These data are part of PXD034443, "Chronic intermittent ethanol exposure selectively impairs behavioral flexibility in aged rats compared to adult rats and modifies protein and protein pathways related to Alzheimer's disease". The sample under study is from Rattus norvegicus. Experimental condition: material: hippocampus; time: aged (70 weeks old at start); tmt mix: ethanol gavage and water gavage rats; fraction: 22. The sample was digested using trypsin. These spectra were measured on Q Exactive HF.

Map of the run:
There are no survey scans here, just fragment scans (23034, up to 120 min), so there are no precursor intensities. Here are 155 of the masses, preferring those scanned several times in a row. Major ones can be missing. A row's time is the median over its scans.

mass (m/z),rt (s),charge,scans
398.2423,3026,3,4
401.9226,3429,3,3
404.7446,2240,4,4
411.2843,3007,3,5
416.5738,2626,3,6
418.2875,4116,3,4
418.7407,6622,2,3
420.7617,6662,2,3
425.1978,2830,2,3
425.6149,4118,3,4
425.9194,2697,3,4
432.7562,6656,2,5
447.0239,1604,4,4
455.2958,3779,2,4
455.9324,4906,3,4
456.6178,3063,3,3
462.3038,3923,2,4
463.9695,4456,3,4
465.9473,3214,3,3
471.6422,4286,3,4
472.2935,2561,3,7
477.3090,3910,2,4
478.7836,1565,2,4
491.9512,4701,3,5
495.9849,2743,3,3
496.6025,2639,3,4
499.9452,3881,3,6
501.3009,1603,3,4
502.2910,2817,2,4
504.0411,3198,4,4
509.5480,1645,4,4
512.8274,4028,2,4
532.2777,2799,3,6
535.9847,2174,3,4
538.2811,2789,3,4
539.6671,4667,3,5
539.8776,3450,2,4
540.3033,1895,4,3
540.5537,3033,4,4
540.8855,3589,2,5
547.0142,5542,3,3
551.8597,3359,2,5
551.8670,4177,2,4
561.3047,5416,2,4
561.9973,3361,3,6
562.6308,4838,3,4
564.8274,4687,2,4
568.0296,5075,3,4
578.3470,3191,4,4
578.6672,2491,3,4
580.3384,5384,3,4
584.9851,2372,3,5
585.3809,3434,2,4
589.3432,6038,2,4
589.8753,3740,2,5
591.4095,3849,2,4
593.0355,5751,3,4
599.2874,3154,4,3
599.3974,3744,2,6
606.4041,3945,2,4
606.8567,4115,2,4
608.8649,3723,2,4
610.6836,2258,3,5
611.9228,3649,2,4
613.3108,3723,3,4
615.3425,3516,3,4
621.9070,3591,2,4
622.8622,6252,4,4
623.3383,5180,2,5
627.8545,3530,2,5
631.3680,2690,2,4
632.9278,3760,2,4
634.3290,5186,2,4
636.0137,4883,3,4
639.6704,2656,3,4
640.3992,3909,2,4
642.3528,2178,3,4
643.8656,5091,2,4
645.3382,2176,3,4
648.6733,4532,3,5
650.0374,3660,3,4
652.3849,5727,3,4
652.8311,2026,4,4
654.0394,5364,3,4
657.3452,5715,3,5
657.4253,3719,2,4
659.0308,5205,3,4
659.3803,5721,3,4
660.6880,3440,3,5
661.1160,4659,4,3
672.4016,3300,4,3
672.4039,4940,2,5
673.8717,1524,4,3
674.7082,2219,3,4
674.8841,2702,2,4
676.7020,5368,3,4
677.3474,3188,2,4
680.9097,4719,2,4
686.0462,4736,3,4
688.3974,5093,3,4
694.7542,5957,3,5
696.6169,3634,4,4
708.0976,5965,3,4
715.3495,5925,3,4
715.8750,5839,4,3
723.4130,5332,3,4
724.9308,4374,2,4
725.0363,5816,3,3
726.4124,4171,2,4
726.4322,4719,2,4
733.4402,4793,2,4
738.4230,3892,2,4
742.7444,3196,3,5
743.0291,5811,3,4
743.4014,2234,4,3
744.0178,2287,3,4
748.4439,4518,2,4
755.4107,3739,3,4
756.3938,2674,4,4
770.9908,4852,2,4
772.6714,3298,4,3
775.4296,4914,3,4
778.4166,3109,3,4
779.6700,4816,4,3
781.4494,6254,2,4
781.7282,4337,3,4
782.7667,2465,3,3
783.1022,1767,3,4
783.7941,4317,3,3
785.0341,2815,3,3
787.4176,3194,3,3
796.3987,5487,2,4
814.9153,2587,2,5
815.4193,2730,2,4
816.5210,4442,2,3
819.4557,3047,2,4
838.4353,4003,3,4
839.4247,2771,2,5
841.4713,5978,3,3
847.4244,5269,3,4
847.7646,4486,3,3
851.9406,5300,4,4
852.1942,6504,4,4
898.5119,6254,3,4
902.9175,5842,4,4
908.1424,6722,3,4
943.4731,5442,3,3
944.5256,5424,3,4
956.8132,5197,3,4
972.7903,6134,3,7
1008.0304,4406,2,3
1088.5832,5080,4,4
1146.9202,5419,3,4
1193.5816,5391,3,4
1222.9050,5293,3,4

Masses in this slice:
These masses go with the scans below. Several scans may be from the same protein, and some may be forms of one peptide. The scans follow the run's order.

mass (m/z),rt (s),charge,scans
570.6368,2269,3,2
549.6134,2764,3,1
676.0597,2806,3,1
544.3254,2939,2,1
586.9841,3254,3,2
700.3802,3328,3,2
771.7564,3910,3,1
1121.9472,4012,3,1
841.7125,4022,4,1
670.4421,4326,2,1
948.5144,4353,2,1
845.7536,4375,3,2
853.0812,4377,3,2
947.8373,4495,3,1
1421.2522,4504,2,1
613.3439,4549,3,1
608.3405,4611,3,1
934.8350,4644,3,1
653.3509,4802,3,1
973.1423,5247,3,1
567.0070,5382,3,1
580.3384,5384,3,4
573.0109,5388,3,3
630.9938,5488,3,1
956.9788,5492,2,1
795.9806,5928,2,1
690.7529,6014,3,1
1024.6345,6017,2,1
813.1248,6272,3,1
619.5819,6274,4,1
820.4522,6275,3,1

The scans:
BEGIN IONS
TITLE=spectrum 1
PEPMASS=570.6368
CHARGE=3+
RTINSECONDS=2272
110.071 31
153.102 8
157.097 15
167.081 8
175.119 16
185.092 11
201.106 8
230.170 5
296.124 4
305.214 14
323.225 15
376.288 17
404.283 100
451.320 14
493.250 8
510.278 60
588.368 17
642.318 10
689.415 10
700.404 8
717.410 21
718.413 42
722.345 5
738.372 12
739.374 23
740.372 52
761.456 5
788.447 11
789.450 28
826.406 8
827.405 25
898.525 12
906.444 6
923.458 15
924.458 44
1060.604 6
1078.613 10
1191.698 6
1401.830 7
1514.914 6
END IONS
Possible peptides:
1) (tmtpro)-VPSEAPSPMPTHR - very strong, 99%
Source protein: Sodium-dependent neutral amino acid transporter SLC6A17 (Slc6a17, P31662)
Assignments: 110.071 is immonium H, 157.097 is int. PS-CO, 167.081 is int. PS-H2O, 175.119 is y1+, 185.092 is int. PS, 305.214 is cleaved tag, 376.288 is a1+, 404.283 is b1+, 493.250 is y4-NH3+, 510.278 is y4+, 588.368 is b3+, 689.415 is a4+, 717.410 is b4+, 738.372 is y6+, 788.447 is b5+

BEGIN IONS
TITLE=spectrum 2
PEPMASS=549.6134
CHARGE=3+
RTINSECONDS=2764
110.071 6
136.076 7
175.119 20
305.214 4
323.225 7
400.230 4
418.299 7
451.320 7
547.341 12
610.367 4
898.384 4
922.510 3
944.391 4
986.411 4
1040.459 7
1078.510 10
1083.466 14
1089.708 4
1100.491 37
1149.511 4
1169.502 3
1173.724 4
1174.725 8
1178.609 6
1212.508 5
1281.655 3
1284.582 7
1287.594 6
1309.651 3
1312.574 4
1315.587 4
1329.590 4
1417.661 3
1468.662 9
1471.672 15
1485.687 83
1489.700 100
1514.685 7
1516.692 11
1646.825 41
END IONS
Possible peptides:
1) (tmtpro)-LEPNAQAQMYR, carrying a sodium ion in place of a proton (+21.982 Da) at an undetermined site - weak, 40%
2) none of these - weak, 60%
Source protein: AP-2 complex subunit alpha (Ap2a1, A0A8I6A4J2), if the peptide is right
Assignments: 136.076 is immonium Y, 175.119 is y1+, 305.214 is cleaved tag, 418.299 is b1+, 1078.510 is y9+, 1178.609 is b8+, 1212.508 is y10-NH3+, 1281.655 is a9+, 1309.651 is b9+, 1646.825 is precursor+

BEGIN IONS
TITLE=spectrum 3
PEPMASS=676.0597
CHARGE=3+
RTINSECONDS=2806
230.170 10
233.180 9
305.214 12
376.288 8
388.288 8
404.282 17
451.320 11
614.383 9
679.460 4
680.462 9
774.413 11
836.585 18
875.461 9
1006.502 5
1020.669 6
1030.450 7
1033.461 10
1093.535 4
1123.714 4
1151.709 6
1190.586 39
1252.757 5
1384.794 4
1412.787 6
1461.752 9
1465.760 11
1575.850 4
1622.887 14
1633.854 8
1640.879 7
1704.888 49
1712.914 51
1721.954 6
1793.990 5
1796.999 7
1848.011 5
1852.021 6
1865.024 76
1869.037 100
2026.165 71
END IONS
Possible peptides:
1) (tmtpro)-VK(tmtpro)PSMTC(cam)YK(tmtpro) - very strong, 99%
Source protein: Methylmalonate-semialdehyde/malonate-semialdehyde dehydrogenase [acylating], mitochondrial (Aldh6a1, Q02253)
Assignments: 305.214 is cleaved tag, 376.288 is a1+, 404.282 is b1+, 451.320 is y1+, 614.383 is y2+, 774.413 is y3+, 836.585 is b2+, 875.461 is y4+, 1006.502 is y5+, 1020.669 is b4+, 1093.535 is y6+, 1123.714 is a5+, 1151.709 is b5+, 1190.586 is y7+, 1252.757 is b6+, 1384.794 is a7+, 1412.787 is b7+, 1575.850 is b8+, 1622.887 is y8+, 2026.165 is precursor+

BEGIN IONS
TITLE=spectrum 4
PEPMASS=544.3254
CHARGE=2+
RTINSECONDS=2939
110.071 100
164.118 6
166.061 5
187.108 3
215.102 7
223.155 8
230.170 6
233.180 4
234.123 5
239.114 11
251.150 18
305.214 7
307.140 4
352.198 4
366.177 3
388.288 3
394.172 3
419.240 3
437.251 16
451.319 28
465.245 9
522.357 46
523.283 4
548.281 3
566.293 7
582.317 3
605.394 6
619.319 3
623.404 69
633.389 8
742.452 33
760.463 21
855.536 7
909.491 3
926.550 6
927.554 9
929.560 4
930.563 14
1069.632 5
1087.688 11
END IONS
Possible peptides:
1) VLDHTAK(tmtpro) - strong, 95%
Source protein: Sacsin (Sacs, D4A1D3)
Assignments: 110.071 is immonium H, 239.114 is int. HT, 305.214 is cleaved tag, 366.177 is int. LDH, 437.251 is a4+, 451.319 is y1+, 465.245 is b4+, 522.357 is y2+, 548.281 is b5-H2O+, 566.293 is b5+, 605.394 is y3-H2O+, 619.319 is b6-H2O+, 623.404 is y3+, 742.452 is y4-H2O+, 760.463 is y4+

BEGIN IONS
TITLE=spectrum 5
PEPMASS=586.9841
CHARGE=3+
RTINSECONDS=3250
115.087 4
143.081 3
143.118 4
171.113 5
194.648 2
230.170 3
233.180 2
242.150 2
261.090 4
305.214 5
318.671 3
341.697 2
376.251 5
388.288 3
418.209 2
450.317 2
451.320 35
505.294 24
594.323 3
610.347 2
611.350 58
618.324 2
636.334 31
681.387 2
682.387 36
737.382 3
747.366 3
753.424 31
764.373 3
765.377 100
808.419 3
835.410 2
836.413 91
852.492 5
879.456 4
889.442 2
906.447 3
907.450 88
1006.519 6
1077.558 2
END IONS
Possible peptides:
1) (tmtpro)-AEMEAAVAAC(cam)K(tmtpro) - very strong, 99%
Source protein: Methylmalonate-semialdehyde/malonate-semialdehyde dehydrogenase [acylating], mitochondrial (Aldh6a1, Q02253)
Assignments: 115.087 is int. AA-CO, 143.081 is int. AA, 143.118 is int. AV-CO, 171.113 is int. AV, 242.150 is int. AAV, 261.090 is int. EM, 305.214 is cleaved tag, 341.697 is y3++, 376.251 is b1+, 451.320 is y1+, 505.294 is b2+, 594.323 is y2-NH3+, 611.350 is y2+, 618.324 is b3-H2O+, 636.334 is b3+, 682.387 is y3+, 737.382 is a4+, 747.366 is b4-H2O+, 753.424 is y4+, 765.377 is b4+, 808.419 is a5+, 836.413 is b5+, 852.492 is y5+, 879.456 is a6+, 889.442 is b6-H2O+, 907.450 is b6+, 1006.519 is b7+, 1077.558 is b8+

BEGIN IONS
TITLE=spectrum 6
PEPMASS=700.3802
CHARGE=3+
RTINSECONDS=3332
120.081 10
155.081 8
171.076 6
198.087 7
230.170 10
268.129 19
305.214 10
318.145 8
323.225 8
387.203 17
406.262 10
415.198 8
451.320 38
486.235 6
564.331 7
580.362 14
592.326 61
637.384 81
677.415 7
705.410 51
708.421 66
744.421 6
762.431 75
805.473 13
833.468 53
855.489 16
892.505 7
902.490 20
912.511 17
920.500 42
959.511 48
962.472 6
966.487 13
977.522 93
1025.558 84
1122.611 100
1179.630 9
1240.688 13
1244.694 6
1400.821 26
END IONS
Possible peptides:
1) (tmtpro)-TGEIGASGPP(ox)GFAGEK(tmtpro) - strong, 90%
Source protein: Collagen alpha-2(I) chain (Col1a2, P02466)
Assignments: 120.081 is immonium F, 155.081 is int. GP, 171.076 is int. P(ox)G, 268.129 is int. GPP(ox), 305.214 is cleaved tag, 318.145 is int. P(ox)GF, 406.262 is b1+, 415.198 is int. PP(ox)GF, 451.320 is y1+, 486.235 is int. PP(ox)GFA, 564.331 is a3+, 580.362 is y2+, 592.326 is b3+, 637.384 is y3+, 677.415 is a4+, 705.410 is b4+, 708.421 is y4+, 744.421 is b5-H2O+, 762.431 is b5+, 805.473 is a6+, 833.468 is b6+, 855.489 is y5+, 892.505 is a7+, 902.490 is b7-H2O+, 912.511 is y6+, 920.500 is b7+, 959.511 is b8-H2O+, 977.522 is b8+, 1025.558 is y7+, 1122.611 is y8+, 1179.630 is y9+

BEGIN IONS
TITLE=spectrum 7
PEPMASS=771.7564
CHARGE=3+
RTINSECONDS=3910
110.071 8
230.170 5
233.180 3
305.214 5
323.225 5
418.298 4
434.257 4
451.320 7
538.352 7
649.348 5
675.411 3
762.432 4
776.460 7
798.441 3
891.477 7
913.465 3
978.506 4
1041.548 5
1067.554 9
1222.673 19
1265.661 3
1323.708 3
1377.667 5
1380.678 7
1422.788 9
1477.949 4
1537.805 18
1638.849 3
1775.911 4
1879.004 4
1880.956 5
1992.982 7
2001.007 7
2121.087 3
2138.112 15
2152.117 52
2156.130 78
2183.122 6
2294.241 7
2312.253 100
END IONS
Possible peptides:
1) (tmtpro)-ETNLESLPLVDTHSK(tmtpro) plus a sodium ion in place of a proton (+21.982 Da), site not determined - strong, 90%
Source protein: Vimentin (Vim, P31000)
Assignments: 110.071 is immonium H, 305.214 is cleaved tag, 434.257 is b1+, 451.320 is y1+, 538.352 is y2+, 649.348 is b3+, 675.411 is y3+, 762.432 is b4+, 776.460 is y4+, 891.477 is b5+, 913.465 is y5+, 978.506 is b6+, 1222.673 is y8+, 1422.788 is y10+, 1537.805 is b11+, 1638.849 is b12+, 1775.911 is b13+

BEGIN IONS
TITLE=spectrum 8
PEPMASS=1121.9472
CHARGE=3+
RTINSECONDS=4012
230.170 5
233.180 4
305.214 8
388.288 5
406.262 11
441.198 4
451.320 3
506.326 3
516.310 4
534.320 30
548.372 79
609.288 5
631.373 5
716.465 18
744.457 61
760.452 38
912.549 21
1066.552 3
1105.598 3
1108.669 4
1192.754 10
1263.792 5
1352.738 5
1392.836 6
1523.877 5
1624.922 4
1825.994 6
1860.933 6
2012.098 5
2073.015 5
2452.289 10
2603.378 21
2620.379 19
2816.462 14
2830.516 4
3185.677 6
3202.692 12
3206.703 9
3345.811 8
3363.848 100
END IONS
Possible peptides:
1) (tmtpro)-TQPIPAPVEDSVSNTMEAK(tmtpro)PDPK(tmtpro) - very strong, 99%
Source protein: Cytoskeleton-associated protein 5 (Ckap5, A0A8I6ALB1)
Assignments: 305.214 is cleaved tag, 406.262 is b1+, 441.198 is int. PVED, 451.320 is y1+, 506.326 is a2+, 516.310 is b2-H2O+, 534.320 is b2+, 548.372 is y2+, 609.288 is int. PAPVED, 631.373 is b3+, 716.465 is a4+, 744.457 is b4+, 760.452 is y4+, 912.549 is b6+, 1108.669 is b8+, 1192.754 is y5+, 1263.792 is y6+, 1352.738 is b10+, 1392.836 is y7+, 1523.877 is y8+, 1624.922 is y9+, 1825.994 is y11+, 2012.098 is y13+, 2452.289 is y17+, 2620.379 is y19+, 2816.462 is b21+, 2830.516 is y21+, 3363.848 is precursor+

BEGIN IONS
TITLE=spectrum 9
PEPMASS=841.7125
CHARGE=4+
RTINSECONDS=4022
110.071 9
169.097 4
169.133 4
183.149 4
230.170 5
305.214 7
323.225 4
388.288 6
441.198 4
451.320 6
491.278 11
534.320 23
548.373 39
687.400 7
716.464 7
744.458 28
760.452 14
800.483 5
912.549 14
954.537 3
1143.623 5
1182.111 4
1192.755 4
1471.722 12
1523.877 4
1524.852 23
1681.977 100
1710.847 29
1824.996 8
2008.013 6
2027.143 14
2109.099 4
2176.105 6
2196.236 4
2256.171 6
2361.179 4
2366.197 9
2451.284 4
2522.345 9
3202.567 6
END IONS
Same neutral mass as scan 8, at another charge and at about the same time. Shared peaks include that scan's b2+, b4+, b6+, y1+, y2+, y4+, y5+ and y8+.
Possible peptides:
1) (tmtpro)-TQPIPAPVEDSVSNTMEAK(tmtpro)PDPK(tmtpro) - strong, 90%
Source protein: Cytoskeleton-associated protein 5 (Ckap5, A0A8I6ALB1)
Assignments: 305.214 is cleaved tag, 441.198 is int. PVED, 451.320 is y1+, 534.320 is b2+, 548.373 is y2+, 716.464 is a4+, 744.458 is b4+, 760.452 is y4+, 912.549 is b6+, 1192.755 is y5+, 1523.877 is y8+, 2109.099 is y14-H2O+, 2256.171 is y15+

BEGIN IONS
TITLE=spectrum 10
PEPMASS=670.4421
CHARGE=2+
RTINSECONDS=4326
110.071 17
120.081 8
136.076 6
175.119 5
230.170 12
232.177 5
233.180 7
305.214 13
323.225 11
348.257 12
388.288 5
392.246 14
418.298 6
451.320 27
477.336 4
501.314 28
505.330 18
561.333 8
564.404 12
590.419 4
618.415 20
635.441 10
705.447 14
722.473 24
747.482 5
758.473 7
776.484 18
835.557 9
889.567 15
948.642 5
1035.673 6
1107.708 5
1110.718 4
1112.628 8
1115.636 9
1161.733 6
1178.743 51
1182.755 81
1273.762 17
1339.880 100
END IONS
Possible peptides:
1) (tmtpro)-SLISALK(tmtpro) - strong, 90%
2) (tmtpro)-SLLSAIK(tmtpro) - very weak, 5%
Leucine and isoleucine cannot be told apart here.
Source protein: Pleckstrin and Sec7 domain containing 3 (Psd3, A0A8I5Y8H6)
Assignments for the first candidate: 305.214 is cleaved tag, 392.246 is b1+, 451.320 is y1+, 477.336 is a2+, 505.330 is b2+, 564.404 is y2+, 590.419 is a3+, 618.415 is b3+, 635.441 is y3+, 705.447 is b4+, 722.473 is y4+, 758.473 is b5-H2O+, 776.484 is b5+, 835.557 is y5+, 889.567 is b6+, 948.642 is y6+, 1339.880 is precursor+

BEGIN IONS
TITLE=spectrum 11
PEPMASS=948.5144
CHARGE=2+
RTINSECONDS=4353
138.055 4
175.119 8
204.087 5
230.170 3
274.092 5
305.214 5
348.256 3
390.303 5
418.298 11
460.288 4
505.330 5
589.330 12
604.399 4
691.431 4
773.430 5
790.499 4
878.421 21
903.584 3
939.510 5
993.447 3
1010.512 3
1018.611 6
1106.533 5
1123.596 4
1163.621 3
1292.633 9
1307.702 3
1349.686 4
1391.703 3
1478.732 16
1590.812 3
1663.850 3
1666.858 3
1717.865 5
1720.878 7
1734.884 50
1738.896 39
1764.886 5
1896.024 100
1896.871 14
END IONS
Possible peptides:
1) (tmtpro)-LSVSVIDSSDEATIR - very strong, 99%
Source protein: Sacsin (Sacs, D4A1D3)
Assignments: 175.119 is y1+, 305.214 is cleaved tag, 390.303 is a1+, 418.298 is b1+, 460.288 is y4+, 505.330 is b2+, 589.330 is y5+, 604.399 is b3+, 691.431 is b4+, 790.499 is b5+, 878.421 is y8+, 903.584 is b6+, 939.510 is precursor-H2O++, 993.447 is y9+, 1018.611 is b7+, 1106.533 is y10+, 1292.633 is y12+, 1307.702 is b10+, 1391.703 is y13+, 1478.732 is y14+, 1590.812 is b13-H2O+, 1896.024 is precursor+

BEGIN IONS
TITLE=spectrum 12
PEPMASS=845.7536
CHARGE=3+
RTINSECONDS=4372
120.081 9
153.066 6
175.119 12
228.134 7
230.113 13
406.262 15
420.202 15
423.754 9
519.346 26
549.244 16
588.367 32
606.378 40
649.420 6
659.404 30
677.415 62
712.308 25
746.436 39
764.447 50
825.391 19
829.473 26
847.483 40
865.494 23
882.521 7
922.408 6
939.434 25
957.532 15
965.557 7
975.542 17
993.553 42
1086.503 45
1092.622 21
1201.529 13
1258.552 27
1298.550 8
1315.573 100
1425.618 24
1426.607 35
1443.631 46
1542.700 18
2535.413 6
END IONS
Possible peptides:
1) (tmtpro)-TISASTQVQGGDFNLYENMR - very strong, 99%
Source protein: Dihydropyrimidinase-related protein 5 (Dpysl5, Q9JHU0)
Assignments: 120.081 is immonium F, 175.119 is y1+, 228.134 is int. QV, 230.113 is int. TQ, 406.262 is b1+, 420.202 is y3+, 519.346 is b2+, 549.244 is y4+, 588.367 is b3-H2O+, 606.378 is b3+, 649.420 is a4+, 659.404 is b4-H2O+, 677.415 is b4+, 712.308 is y5+, 746.436 is b5-H2O+, 764.447 is b5+, 825.391 is y6+, 847.483 is b6-H2O+, 865.494 is b6+, 922.408 is y7-NH3+, 939.434 is y7+, 965.557 is a7+, 975.542 is b7-H2O+, 993.553 is b7+, 1086.503 is y8+, 1092.622 is b8+, 1201.529 is y9+, 1258.552 is y10+, 1298.550 is y11-NH3+, 1315.573 is y11+, 1425.618 is y12-H2O+, 1426.607 is y12-NH3+, 1443.631 is y12+, 1542.700 is y13+

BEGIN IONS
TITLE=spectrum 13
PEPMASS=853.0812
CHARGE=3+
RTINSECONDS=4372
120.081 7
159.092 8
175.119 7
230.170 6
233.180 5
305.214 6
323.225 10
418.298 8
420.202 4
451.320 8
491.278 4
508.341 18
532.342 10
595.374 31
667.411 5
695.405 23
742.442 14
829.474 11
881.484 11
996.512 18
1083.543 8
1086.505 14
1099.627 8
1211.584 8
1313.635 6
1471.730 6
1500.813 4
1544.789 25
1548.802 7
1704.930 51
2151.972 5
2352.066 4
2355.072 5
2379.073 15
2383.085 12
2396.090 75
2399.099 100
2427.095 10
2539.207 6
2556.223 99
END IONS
Possible peptides:
1) (tmtpro)-TISASTQVQGGDFNLYENMR and a sodium ion in place of a proton (+21.982 Da), position not fixed by the fragments - weak, 40%
2) none of these - weak, 60%
Source protein: Dihydropyrimidinase-related protein 5 (Dpysl5, Q9JHU0), if the peptide is right
Assignments: 120.081 is immonium F, 175.119 is y1+, 305.214 is cleaved tag, 420.202 is y3+, 1086.505 is y8+, 1471.730 is b12+, 2151.972 is y19+

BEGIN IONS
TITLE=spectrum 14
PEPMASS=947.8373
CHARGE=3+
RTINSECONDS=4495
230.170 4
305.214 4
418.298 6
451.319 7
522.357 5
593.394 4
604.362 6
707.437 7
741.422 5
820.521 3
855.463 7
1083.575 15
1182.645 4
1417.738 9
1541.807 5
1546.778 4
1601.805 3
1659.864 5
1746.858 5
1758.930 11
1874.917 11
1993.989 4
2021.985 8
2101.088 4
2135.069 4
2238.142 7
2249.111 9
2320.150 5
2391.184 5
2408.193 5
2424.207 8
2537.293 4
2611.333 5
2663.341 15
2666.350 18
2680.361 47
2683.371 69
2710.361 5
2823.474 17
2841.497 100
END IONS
Possible peptides:
1) (tmtpro)-LGEHNIDVLEGNEQFINAAK(tmtpro) and a sodium ion in place of a proton (+21.982 Da), position not fixed by the fragments - strong, 90%
Source protein: Trypsin (P00761, Sus scrofa), a common contaminant
Assignments: 305.214 is cleaved tag, 418.298 is b1+, 451.319 is y1+, 522.357 is y2+, 593.394 is y3+, 604.362 is b3+, 707.437 is y4+, 741.422 is b4+, 820.521 is y5+, 855.463 is b5+, 1083.575 is b7+, 1182.645 is b8+, 1417.738 is y10+, 1546.778 is y11+, 1659.864 is y12+, 1746.858 is b13+, 1758.930 is y13+, 1874.917 is b14+, 1993.989 is a15+, 2021.985 is b15+, 2101.088 is y16+, 2135.069 is b16+, 2238.142 is y17+, 2249.111 is b17+, 2320.150 is b18+, 2391.184 is b19+, 2424.207 is y19+, 2841.497 is precursor+

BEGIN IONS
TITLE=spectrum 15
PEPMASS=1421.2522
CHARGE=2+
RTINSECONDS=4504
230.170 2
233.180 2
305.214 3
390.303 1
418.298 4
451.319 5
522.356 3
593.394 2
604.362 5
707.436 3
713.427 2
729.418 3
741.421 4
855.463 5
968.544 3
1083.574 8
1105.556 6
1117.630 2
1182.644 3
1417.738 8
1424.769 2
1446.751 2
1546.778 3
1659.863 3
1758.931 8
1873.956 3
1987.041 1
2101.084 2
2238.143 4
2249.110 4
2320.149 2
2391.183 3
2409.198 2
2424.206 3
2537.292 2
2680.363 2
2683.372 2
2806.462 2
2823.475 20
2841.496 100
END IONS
The same neutral mass as scan 14, in a different charge state and at about the same time. The peaks in common include scan 14's y4+, y10+, y11+, y12+, y13+, y16+, y17+ and y19+.
Possible peptides:
1) (tmtpro)-LGEHNIDVLEGNEQFINAAK(tmtpro) and a sodium ion in place of a proton (+21.982 Da), position not fixed by the fragments - strong, 90%
Source protein: Trypsin (P00761, Sus scrofa), a common contaminant
Assignments: 305.214 is cleaved tag, 390.303 is a1+, 418.298 is b1+, 451.319 is y1+, 522.356 is y2+, 593.394 is y3+, 604.362 is b3+, 707.436 is y4+, 713.427 is a4+, 741.421 is b4+, 855.463 is b5+, 968.544 is b6+, 1083.574 is b7+, 1182.644 is b8+, 1417.738 is y10+, 1424.769 is b10+, 1546.778 is y11+, 1659.863 is y12+, 1758.931 is y13+, 1873.956 is y14+, 1987.041 is y15+, 2101.084 is y16+, 2238.143 is y17+, 2249.110 is b17+, 2320.149 is b18+, 2391.183 is b19+, 2424.206 is y19+, 2841.496 is precursor+

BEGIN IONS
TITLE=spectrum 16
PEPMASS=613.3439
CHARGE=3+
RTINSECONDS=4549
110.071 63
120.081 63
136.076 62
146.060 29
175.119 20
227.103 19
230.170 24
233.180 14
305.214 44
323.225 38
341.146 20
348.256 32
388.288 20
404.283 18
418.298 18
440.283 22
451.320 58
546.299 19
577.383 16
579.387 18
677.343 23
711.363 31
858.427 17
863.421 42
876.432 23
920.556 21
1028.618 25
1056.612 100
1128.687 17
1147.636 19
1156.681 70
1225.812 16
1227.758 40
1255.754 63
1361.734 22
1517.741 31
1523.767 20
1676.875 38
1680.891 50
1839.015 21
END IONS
Possible peptides:
1) (tmtpro)-GLGLRSSSGSRTEAR - very weak, 25%
2) (tmtpro)-LEAGDYAELVK(tmtpro) + a sodium ion in place of a proton (+21.982 Da) (site open) - very weak, 10%
3) none of these - moderate, 65%
Another sequence also explains some of the peaks.
Assignments for the first candidate: 175.119 is y1+, 305.214 is cleaved tag, 863.421 is y8+

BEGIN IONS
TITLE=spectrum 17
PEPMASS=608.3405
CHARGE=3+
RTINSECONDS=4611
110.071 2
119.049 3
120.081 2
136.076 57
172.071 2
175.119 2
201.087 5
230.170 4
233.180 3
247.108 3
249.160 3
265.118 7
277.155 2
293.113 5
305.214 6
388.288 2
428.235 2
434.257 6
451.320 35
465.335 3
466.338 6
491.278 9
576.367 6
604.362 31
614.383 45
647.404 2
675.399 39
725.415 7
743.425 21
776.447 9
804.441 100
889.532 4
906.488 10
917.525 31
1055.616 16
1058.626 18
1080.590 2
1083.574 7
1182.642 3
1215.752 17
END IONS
Possible peptides:
1) (tmtpro)-EGLAELYEYK(tmtpro) - very strong, 99%
Source protein: Cytoskeleton-associated protein 5 (Ckap5, A0A8I6ALB1)
Assignments: 136.076 is immonium Y, 201.087 is int. AE, 249.160 is int. LY-CO, 265.118 is int. YE-CO, 277.155 is int. LY, 293.113 is int. YE, 305.214 is cleaved tag, 434.257 is b1+, 451.320 is y1+, 491.278 is b2+, 576.367 is a3+, 604.362 is b3+, 614.383 is y2+, 647.404 is a4+, 675.399 is b4+, 725.415 is y3-H2O+, 743.425 is y3+, 776.447 is a5+, 804.441 is b5+, 889.532 is a6+, 906.488 is y4+, 917.525 is b6+, 1080.590 is b7+

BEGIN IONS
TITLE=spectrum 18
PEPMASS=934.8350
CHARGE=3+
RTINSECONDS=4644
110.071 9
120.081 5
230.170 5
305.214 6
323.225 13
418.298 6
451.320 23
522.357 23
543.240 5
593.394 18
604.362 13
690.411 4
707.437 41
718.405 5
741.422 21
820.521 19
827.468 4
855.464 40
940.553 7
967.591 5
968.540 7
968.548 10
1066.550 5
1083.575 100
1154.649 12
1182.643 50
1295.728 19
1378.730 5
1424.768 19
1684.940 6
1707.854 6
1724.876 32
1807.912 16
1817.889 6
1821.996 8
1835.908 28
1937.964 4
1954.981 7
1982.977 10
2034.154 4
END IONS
Possible peptides:
1) (tmtpro)-LGEHNIDVLEGNEQ(-nh3)FINAAK(tmtpro) - weak, 40%
2) (tmtpro)-LGEHNIDVLEGN(-nh3)EQFINAAK(tmtpro) - very weak, 35%
3) none of these - very weak, 25%
The peaks do not settle the modification site.
Source protein: Trypsin (P00761, Sus scrofa), a common contaminant, if the peptide is right
Assignments for the first candidate: 110.071 is immonium H, 120.081 is immonium F, 305.214 is cleaved tag, 418.298 is b1+, 451.320 is y1+, 522.357 is y2+, 593.394 is y3+, 604.362 is b3+, 690.411 is y4-NH3+, 707.437 is y4+, 741.422 is b4+, 820.521 is y5+, 827.468 is a5+, 855.464 is b5+, 940.553 is a6+, 967.591 is y6+, 968.548 is b6+, 1066.550 is b7-NH3+, 1083.575 is b7+, 1154.649 is a8+, 1182.643 is b8+, 1295.728 is b9+, 1378.730 is y10+, 1424.768 is b10+, 1707.854 is b13-NH3+, 1724.876 is b13+, 1807.912 is a14+, 1817.889 is b14-H2O+, 1835.908 is b14+, 1954.981 is a15+, 1982.977 is b15+

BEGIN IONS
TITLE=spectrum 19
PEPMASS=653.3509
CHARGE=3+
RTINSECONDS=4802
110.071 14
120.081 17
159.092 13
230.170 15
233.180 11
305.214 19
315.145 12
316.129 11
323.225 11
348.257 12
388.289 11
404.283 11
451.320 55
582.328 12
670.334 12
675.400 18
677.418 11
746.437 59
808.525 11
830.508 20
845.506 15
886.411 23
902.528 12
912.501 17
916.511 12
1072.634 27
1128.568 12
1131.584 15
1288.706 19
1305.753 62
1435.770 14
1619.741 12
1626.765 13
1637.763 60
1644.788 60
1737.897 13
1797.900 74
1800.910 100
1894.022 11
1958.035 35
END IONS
Possible peptides:
1) (tmtpro)-YSDTDIEPFLK(tmtpro) with a sodium ion in place of a proton (+21.982 Da); the site is not settled - weak, 40%
2) none of these - weak, 60%
Source protein: Cytoskeleton-associated protein 5 (Ckap5, A0A8I6ALB1), if the peptide is right
Assignments: 120.081 is immonium F, 305.214 is cleaved tag, 451.320 is y1+, 670.334 is b3+, 808.525 is y4+, 886.411 is b5+, 1072.634 is y6+, 1288.706 is y8+, 1958.035 is precursor+

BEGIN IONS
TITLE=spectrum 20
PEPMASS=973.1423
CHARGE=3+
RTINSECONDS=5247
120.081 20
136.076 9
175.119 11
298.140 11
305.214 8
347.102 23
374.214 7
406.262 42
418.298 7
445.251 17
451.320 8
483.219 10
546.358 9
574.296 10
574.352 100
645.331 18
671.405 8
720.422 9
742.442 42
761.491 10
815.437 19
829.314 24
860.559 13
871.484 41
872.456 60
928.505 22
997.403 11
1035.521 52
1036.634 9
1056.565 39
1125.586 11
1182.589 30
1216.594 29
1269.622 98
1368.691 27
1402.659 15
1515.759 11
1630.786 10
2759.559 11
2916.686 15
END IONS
Possible peptides:
1) (tmtpro)-TPAPAEGQC(cam)ADFVSFYGGLAEAAQR - very strong, 99%
Source protein: Malonyl-CoA decarboxylase, mitochondrial (Mlycd, Q920F5)
Assignments: 120.081 is immonium F, 136.076 is immonium Y, 175.119 is y1+, 298.140 is int. PAE, 305.214 is cleaved tag, 347.102 is int. C(cam)AD, 374.214 is y3+, 406.262 is b1+, 445.251 is y4+, 483.219 is int. PAEGQ, 546.358 is a3+, 574.296 is y5+, 574.352 is b3+, 645.331 is y6+, 671.405 is b4+, 742.442 is b5+, 815.437 is y8+, 871.484 is b6+, 872.456 is y9+, 928.505 is b7+, 1035.521 is y10+, 1056.565 is b8+, 1182.589 is y11+, 1216.594 is b9+, 1269.622 is y12+, 1368.691 is y13+, 1402.659 is b11+, 1515.759 is y14+, 1630.786 is y15+

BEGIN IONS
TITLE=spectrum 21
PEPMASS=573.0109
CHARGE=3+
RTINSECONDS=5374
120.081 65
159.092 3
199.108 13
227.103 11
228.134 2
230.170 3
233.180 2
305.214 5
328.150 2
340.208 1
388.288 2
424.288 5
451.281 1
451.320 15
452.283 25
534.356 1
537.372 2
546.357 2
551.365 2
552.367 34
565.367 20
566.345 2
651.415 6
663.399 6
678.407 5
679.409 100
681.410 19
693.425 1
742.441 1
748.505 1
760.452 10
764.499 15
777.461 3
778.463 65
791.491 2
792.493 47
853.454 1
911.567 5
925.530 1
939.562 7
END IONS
Possible peptides:
1) (tmtpro)-FINLFPETK(tmtpro) - very strong, 99%
Source protein: AP-2 complex subunit alpha (Ap2a1, A0A8I6A4J2)
Assignments: 120.081 is immonium F, 199.108 is int. PE-CO, 227.103 is int. PE, 228.134 is int. IN, 305.214 is cleaved tag, 328.150 is int. PET, 424.288 is a1+, 451.320 is y1+, 452.283 is b1+, 534.356 is y2-H2O+, 537.372 is a2+, 552.367 is y2+, 565.367 is b2+, 651.415 is a3+, 663.399 is y3-H2O+, 679.409 is b3+, 681.410 is y3+, 760.452 is y4-H2O+, 764.499 is a4+, 778.463 is y4+, 792.493 is b4+, 911.567 is a5+, 925.530 is y5+, 939.562 is b5+

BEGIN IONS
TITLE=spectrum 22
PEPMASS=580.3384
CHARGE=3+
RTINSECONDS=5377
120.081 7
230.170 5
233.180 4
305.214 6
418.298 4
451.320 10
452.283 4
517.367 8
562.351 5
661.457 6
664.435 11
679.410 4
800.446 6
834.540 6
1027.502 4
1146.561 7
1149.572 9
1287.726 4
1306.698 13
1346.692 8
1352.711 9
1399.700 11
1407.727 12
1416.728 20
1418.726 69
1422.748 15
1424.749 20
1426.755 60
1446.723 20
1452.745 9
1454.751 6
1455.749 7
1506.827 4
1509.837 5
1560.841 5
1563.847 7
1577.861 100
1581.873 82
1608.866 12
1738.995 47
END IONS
Possible peptides:
1) (tmtpro)-FINLFPETK(tmtpro) + a sodium ion in place of a proton (+21.982 Da) (site open) - very weak, 30%
2) none of these - moderate, 70%
Source protein: AP-2 complex subunit alpha (Ap2a1, A0A8I6A4J2), if the peptide is right
Assignments: 120.081 is immonium F, 305.214 is cleaved tag, 451.320 is y1+, 452.283 is b1+, 679.410 is b3+, 800.446 is y4+, 1287.726 is y8+, 1738.995 is precursor+

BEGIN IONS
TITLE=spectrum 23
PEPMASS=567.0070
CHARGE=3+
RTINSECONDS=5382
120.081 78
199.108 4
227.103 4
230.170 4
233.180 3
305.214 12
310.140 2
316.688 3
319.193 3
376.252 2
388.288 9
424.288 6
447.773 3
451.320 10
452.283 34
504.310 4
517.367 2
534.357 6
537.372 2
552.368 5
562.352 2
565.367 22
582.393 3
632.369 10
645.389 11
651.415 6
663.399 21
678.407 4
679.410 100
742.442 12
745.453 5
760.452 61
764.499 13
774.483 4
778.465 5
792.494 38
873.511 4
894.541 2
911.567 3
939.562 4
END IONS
Compared with scan 21, the neutral mass is about 18.01 Da lighter. The peaks in common include scan 21's b1+, b2+, b3+, b4+, b5+, y1+ and y2+. Moved by the same mass: that scan's y3+ to 663.399, y4+ to 760.452.
Possible peptides:
1) (tmtpro)-FINLFPE(-h2o)TK(tmtpro) - moderate, 70%
2) (tmtpro)-FINLFPET(-h2o)K(tmtpro) - very weak, 20%
The peaks do not settle the modification site.
Source protein: AP-2 complex subunit alpha (Ap2a1, A0A8I6A4J2)
Assignments for the first candidate: 120.081 is immonium F, 305.214 is cleaved tag, 310.140 is int. PE(-h2o)T, 424.288 is a1+, 451.320 is y1+, 452.283 is b1+, 534.357 is y2-H2O+, 537.372 is a2+, 552.368 is y2+, 565.367 is b2+, 645.389 is y3-H2O+, 651.415 is a3+, 663.399 is y3+, 679.410 is b3+, 742.442 is y4-H2O+, 760.452 is y4+, 764.499 is a4+, 774.483 is b4-H2O+, 792.494 is b4+, 911.567 is a5+, 939.562 is b5+

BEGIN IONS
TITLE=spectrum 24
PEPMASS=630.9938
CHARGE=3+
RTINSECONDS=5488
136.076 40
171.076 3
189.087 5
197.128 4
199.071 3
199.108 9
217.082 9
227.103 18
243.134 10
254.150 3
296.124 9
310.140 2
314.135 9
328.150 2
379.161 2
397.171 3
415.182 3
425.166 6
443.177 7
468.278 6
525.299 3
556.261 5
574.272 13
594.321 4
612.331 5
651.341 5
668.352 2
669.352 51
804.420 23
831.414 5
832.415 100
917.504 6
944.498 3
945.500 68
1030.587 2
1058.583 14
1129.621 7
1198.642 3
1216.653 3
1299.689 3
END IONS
Possible peptides:
1) (tmtpro)-YGSGYLLASTPESEL - very strong, 99%
Source protein: Sodium-dependent neutral amino acid transporter SLC6A17 (Slc6a17, P31662)
Assignments: 136.076 is immonium Y, 171.076 is int. ST-H2O, 189.087 is int. ST, 199.071 is int. ES-H2O, 199.108 is int. TP, 217.082 is int. ES, 227.103 is int. PE, 243.134 is y2-H2O+, 296.124 is int. PES-H2O, 310.140 is int. TPE-H2O, 314.135 is int. PES, 328.150 is int. TPE, 415.182 is int. STPE, 443.177 is int. PESE, 468.278 is b1+, 525.299 is b2+, 556.261 is y5-H2O+, 574.272 is y5+, 594.321 is b3-H2O+, 612.331 is b3+, 651.341 is b4-H2O+, 669.352 is b4+, 804.420 is a5+, 832.415 is b5+, 917.504 is a6+, 945.500 is b6+, 1030.587 is a7+, 1058.583 is b7+, 1129.621 is b8+, 1198.642 is b9-H2O+, 1216.653 is b9+, 1299.689 is b10-H2O+

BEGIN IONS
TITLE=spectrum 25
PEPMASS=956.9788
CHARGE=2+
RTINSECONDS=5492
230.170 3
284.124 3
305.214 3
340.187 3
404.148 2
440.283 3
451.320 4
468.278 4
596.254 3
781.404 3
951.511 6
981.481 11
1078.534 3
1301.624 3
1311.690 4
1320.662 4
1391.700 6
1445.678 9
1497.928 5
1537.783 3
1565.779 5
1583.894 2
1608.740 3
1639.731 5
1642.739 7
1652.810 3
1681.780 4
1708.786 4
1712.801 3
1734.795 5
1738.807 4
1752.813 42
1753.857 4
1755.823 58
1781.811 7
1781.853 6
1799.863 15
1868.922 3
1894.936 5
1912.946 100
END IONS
Possible peptides:
1) (tmtpro)-YGSGYLLASTPESEL + a sodium ion in place of a proton (+21.982 Da) (site open) - weak, 40%
2) none of these - weak, 60%
Source protein: Sodium-dependent neutral amino acid transporter SLC6A17 (Slc6a17, P31662), if the peptide is right
Assignments: 305.214 is cleaved tag, 440.283 is a1+, 468.278 is b1+, 596.254 is y5+, 1301.624 is y12+, 1445.678 is y14+, 1537.783 is a12+, 1565.779 is b12+, 1652.810 is b13+, 1753.857 is a14+, 1781.853 is b14+, 1912.946 is precursor+

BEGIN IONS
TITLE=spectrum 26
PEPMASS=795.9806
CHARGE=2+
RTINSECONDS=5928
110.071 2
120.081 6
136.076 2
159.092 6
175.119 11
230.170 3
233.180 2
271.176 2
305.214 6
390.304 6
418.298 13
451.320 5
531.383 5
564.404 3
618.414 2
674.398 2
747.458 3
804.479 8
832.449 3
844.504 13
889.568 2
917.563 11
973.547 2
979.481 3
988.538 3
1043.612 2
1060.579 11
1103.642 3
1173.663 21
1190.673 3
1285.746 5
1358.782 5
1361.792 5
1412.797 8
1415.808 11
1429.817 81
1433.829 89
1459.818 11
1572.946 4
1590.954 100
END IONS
Possible peptides:
1) (tmtpro)-IISEGIWSLIR - very strong, 99%
Source protein: Sacsin (Sacs, D4A1D3)
Assignments: 159.092 is immonium W, 175.119 is y1+, 271.176 is y2-NH3+, 305.214 is cleaved tag, 390.304 is a1+, 418.298 is b1+, 531.383 is b2+, 618.414 is b3+, 674.398 is y5+, 747.458 is b4+, 804.479 is b5+, 844.504 is y7+, 889.568 is a6+, 917.563 is b6+, 973.547 is y8+, 1060.579 is y9+, 1103.642 is b7+, 1173.663 is y10+, 1190.673 is b8+, 1285.746 is b9-H2O+, 1590.954 is precursor+

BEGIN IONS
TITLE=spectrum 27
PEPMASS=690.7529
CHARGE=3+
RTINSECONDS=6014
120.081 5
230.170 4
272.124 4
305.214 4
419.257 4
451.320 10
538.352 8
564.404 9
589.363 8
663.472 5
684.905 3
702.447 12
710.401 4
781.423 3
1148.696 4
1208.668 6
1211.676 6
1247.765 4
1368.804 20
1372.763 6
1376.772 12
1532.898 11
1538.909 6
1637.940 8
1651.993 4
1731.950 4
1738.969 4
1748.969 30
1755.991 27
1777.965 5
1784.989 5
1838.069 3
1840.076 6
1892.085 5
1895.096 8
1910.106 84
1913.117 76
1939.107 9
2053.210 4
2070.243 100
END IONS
Possible peptides: none found

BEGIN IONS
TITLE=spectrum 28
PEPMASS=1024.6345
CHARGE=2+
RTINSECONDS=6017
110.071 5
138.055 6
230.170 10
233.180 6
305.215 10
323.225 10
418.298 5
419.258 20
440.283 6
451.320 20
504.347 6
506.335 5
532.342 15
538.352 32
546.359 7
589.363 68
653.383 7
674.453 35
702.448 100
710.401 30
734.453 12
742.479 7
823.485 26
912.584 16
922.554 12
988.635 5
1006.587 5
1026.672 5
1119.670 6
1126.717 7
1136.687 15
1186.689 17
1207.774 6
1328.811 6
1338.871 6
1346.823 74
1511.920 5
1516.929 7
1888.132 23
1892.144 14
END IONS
Possible peptides:
1) (tmtpro)-NLGIPILTVLGDSK(tmtpro) - very strong, 99%
Source protein: Cytoskeleton-associated protein 5 (Ckap5, A0A8I6ALB1)
Assignments: 305.215 is cleaved tag, 419.258 is b1+, 451.320 is y1+, 504.347 is a2+, 532.342 is b2+, 538.352 is y2+, 589.363 is b3+, 653.383 is y3+, 674.453 is a4+, 702.448 is b4+, 710.401 is y4+, 823.485 is y5+, 912.584 is b6+, 922.554 is y6+, 1126.717 is b8+, 1136.687 is y8+, 1207.774 is b9-H2O+, 1328.811 is y10-H2O+, 1338.871 is b10+, 1346.823 is y10+, 1516.929 is y12+

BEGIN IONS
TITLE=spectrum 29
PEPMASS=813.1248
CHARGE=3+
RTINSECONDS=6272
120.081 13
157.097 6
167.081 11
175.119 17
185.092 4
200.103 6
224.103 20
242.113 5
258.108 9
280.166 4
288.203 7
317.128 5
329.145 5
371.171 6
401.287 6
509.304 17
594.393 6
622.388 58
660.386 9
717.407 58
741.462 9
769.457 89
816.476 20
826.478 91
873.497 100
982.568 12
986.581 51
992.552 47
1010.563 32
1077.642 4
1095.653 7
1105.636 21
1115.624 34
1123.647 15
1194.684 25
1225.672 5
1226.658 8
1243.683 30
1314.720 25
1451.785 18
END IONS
Possible peptides:
1) (tmtpro)-GFLFGPSLAQELGVGC(cam)VLIR - very strong, 99%
Source protein: Adenine phosphoribosyltransferase (Aprt, P36972)
Assignments: 120.081 is immonium F, 157.097 is int. GV, 167.081 is int. PS-H2O, 175.119 is y1+, 185.092 is int. PS, 200.103 is int. AQ, 224.103 is int. GPS-H2O, 242.113 is int. GPS, 258.108 is int. QE, 288.203 is y2+, 317.128 is int. VGC(cam), 329.145 is int. AQE, 401.287 is y3+, 509.304 is b2+, 594.393 is a3+, 622.388 is b3+, 660.386 is y5+, 717.407 is y6+, 741.462 is a4+, 769.457 is b4+, 816.476 is y7+, 826.478 is b5+, 873.497 is y8+, 982.568 is a7+, 986.581 is y9+, 992.552 is b7-H2O+, 1010.563 is b7+, 1095.653 is a8+, 1105.636 is b8-H2O+, 1115.624 is y10+, 1123.647 is b8+, 1194.684 is b9+, 1225.672 is y11-H2O+, 1226.658 is y11-NH3+, 1243.683 is y11+, 1314.720 is y12+, 1451.785 is b11+

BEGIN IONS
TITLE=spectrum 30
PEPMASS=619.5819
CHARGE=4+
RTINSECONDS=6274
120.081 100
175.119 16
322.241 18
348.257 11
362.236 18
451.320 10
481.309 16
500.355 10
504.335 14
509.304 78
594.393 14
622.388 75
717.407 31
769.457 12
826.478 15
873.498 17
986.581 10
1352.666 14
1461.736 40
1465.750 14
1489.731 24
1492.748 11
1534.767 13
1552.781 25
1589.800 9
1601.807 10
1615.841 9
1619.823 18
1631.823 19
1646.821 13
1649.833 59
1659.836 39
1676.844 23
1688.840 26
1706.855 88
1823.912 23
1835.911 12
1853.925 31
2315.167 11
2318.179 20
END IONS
Compared with scan 29, this peptide measures about 37.95 Da heavier. Shared peaks include scan 29's b2+, b3+, b4+, b5+, y1+, y6+, y8+ and y9+. Moved by the same mass: scan 29's b11+ to 1489.731, y12+ to 1352.666.
Possible peptides:
1) (tmtpro)-GFLFGPSLAQELGVGC(cam)VLIR plus a calcium ion in place of two protons (+37.947 Da), site not determined - strong, 90%
Source protein: Adenine phosphoribosyltransferase (Aprt, P36972)
Assignments: 120.081 is immonium F, 175.119 is y1+, 362.236 is b1+, 481.309 is a2+, 500.355 is y4+, 509.304 is b2+, 594.393 is a3+, 622.388 is b3+, 717.407 is y6+, 769.457 is b4+, 826.478 is b5+, 873.498 is y8+, 986.581 is y9+, 1352.666 is y12+, 1461.736 is a11+, 1465.750 is y13+, 1489.731 is b11+, 1534.767 is y14-H2O+, 1552.781 is y14+, 1631.823 is y15-H2O+, 1649.833 is y15+, 1659.836 is b13+, 1688.840 is y16-H2O+, 1706.855 is y16+, 1835.911 is y17-H2O+, 1853.925 is y17+

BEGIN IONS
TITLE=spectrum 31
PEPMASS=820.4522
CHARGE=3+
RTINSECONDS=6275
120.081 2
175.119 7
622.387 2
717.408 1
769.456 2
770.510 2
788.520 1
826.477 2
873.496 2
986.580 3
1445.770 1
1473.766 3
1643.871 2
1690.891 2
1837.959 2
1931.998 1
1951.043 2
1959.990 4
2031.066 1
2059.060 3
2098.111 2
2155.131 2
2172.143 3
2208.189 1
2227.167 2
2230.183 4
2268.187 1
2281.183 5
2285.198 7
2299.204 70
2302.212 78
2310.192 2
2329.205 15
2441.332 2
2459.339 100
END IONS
Compared with scan 29, the neutral mass is about 21.98 Da heavier. Shared peaks include that scan's b3+, b4+, b5+, y1+, y6+, y8+ and y9+. Moved by the same mass: scan 29's b11+ to 1473.766.
Possible peptides:
1) (tmtpro)-GFLFGPSLAQELGVGC(cam)VLIR + a sodium ion in place of a proton (+21.982 Da) (site open) - strong, 90%
Source protein: Adenine phosphoribosyltransferase (Aprt, P36972)
Assignments: 120.081 is immonium F, 175.119 is y1+, 622.387 is b3+, 717.408 is y6+, 769.456 is b4+, 826.477 is b5+, 873.496 is y8+, 986.580 is y9+, 1445.770 is a11+, 1473.766 is b11+, 1643.871 is b13+, 1690.891 is y16+, 1837.959 is y17+, 1931.998 is a16+, 1951.043 is y18+, 1959.990 is b16+, 2031.066 is a17+, 2059.060 is b17+, 2098.111 is y19+, 2155.131 is b18-NH3+, 2172.143 is b18+, 2268.187 is b19-NH3+, 2459.339 is precursor+

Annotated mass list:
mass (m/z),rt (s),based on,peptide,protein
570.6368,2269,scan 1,(tmtpro)-VPSEAPSPMPTHR,Slc6a17
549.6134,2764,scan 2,(tmtpro)-LEPNAQAQMYR + a sodium ion in place of a proton (+21.982 Da) (site open) (only a guess),"Ap2a1, if the peptide is right"
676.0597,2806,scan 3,(tmtpro)-VK(tmtpro)PSMTC(cam)YK(tmtpro),Aldh6a1
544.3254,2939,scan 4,VLDHTAK(tmtpro),Sacs
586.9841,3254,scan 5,(tmtpro)-AEMEAAVAAC(cam)K(tmtpro),Aldh6a1
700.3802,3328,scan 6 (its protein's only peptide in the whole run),(tmtpro)-TGEIGASGPP(ox)GFAGEK(tmtpro),Col1a2 (rests on one peptide)
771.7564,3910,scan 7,"(tmtpro)-ETNLESLPLVDTHSK(tmtpro) plus a sodium ion in place of a proton (+21.982 Da), site not determined",Vim
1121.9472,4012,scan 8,(tmtpro)-TQPIPAPVEDSVSNTMEAK(tmtpro)PDPK(tmtpro),Ckap5
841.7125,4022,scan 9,(tmtpro)-TQPIPAPVEDSVSNTMEAK(tmtpro)PDPK(tmtpro),Ckap5
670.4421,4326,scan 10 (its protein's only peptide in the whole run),(tmtpro)-SLISALK(tmtpro),Psd3 (rests on one peptide)
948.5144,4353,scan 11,(tmtpro)-LSVSVIDSSDEATIR,Sacs
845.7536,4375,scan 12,(tmtpro)-TISASTQVQGGDFNLYENMR,Dpysl5
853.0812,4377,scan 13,"(tmtpro)-TISASTQVQGGDFNLYENMR and a sodium ion in place of a proton (+21.982 Da), position not fixed by the fragments (only a guess)","Dpysl5, if the peptide is right"
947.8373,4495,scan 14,"(tmtpro)-LGEHNIDVLEGNEQFINAAK(tmtpro) and a sodium ion in place of a proton (+21.982 Da), position not fixed by the fragments","Trypsin (P00761) of Sus scrofa, a contaminant"
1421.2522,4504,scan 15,"(tmtpro)-LGEHNIDVLEGNEQFINAAK(tmtpro) plus a sodium ion in place of a proton (+21.982 Da), site not determined","Trypsin (P00761) of Sus scrofa, a contaminant"
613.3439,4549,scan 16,(tmtpro)-GLGLRSSSGSRTEAR (only a guess),-
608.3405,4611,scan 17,(tmtpro)-EGLAELYEYK(tmtpro),Ckap5
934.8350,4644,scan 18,(tmtpro)-LGEHNIDVLEGNEQ(-nh3)FINAAK(tmtpro) (only a guess),"Trypsin (P00761) of Sus scrofa, a contaminant, if the peptide is right"
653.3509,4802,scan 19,"(tmtpro)-YSDTDIEPFLK(tmtpro) and a sodium ion in place of a proton (+21.982 Da), position not fixed by the fragments (only a guess)","Ckap5, if the peptide is right"
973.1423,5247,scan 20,(tmtpro)-TPAPAEGQC(cam)ADFVSFYGGLAEAAQR,Mlycd
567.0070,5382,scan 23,(tmtpro)-FINLFPE(-h2o)TK(tmtpro) (site uncertain),Ap2a1
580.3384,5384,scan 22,"(tmtpro)-FINLFPETK(tmtpro) and a sodium ion in place of a proton (+21.982 Da), position not fixed by the fragments (only a guess)","Ap2a1, if the peptide is right"
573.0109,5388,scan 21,(tmtpro)-FINLFPETK(tmtpro),Ap2a1
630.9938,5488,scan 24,(tmtpro)-YGSGYLLASTPESEL,Slc6a17
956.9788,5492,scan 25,(tmtpro)-YGSGYLLASTPESEL with a sodium ion in place of a proton (+21.982 Da); the site is not settled (only a guess),"Slc6a17, if the peptide is right"
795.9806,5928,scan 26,(tmtpro)-IISEGIWSLIR,Sacs
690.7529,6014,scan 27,unlabelled,-
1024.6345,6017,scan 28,(tmtpro)-NLGIPILTVLGDSK(tmtpro),Ckap5
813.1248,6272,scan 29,(tmtpro)-GFLFGPSLAQELGVGC(cam)VLIR,Aprt
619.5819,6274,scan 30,"(tmtpro)-GFLFGPSLAQELGVGC(cam)VLIR and a calcium ion in place of two protons (+37.947 Da), position not fixed by the fragments",Aprt
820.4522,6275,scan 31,(tmtpro)-GFLFGPSLAQELGVGC(cam)VLIR with a sodium ion in place of a proton (+21.982 Da) (unlocalised),Aprt

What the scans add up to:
- Scans 1 and 24: 2 peptides of Sodium-dependent neutral amino acid transporter SLC6A17 (Slc6a17, P31662). These scans cover residues 680-692 and 713-727 of its 727 residues. Scan 25 may belong here too.
- Scans 3 and 5: 2 peptides of Methylmalonate-semialdehyde/malonate-semialdehyde dehydrogenase [acylating], mitochondrial (Aldh6a1, Q02253). These scans cover residues 77-87 and 407-415 of its 535 residues.
- Scans 4, 11 and 26: 3 peptides of Sacsin (Sacs, D4A1D3). These scans cover residues 959-965, 972-986 and 2437-2447 of its 4590 residues.
- Scans 8, 9, 17 and 28: 3 peptides of Cytoskeleton-associated protein 5 (Ckap5, A0A8I6ALB1). These scans cover residues 941-954, 1103-1125 and 1856-1865 of its 2040 residues. Scan 19 may belong here too.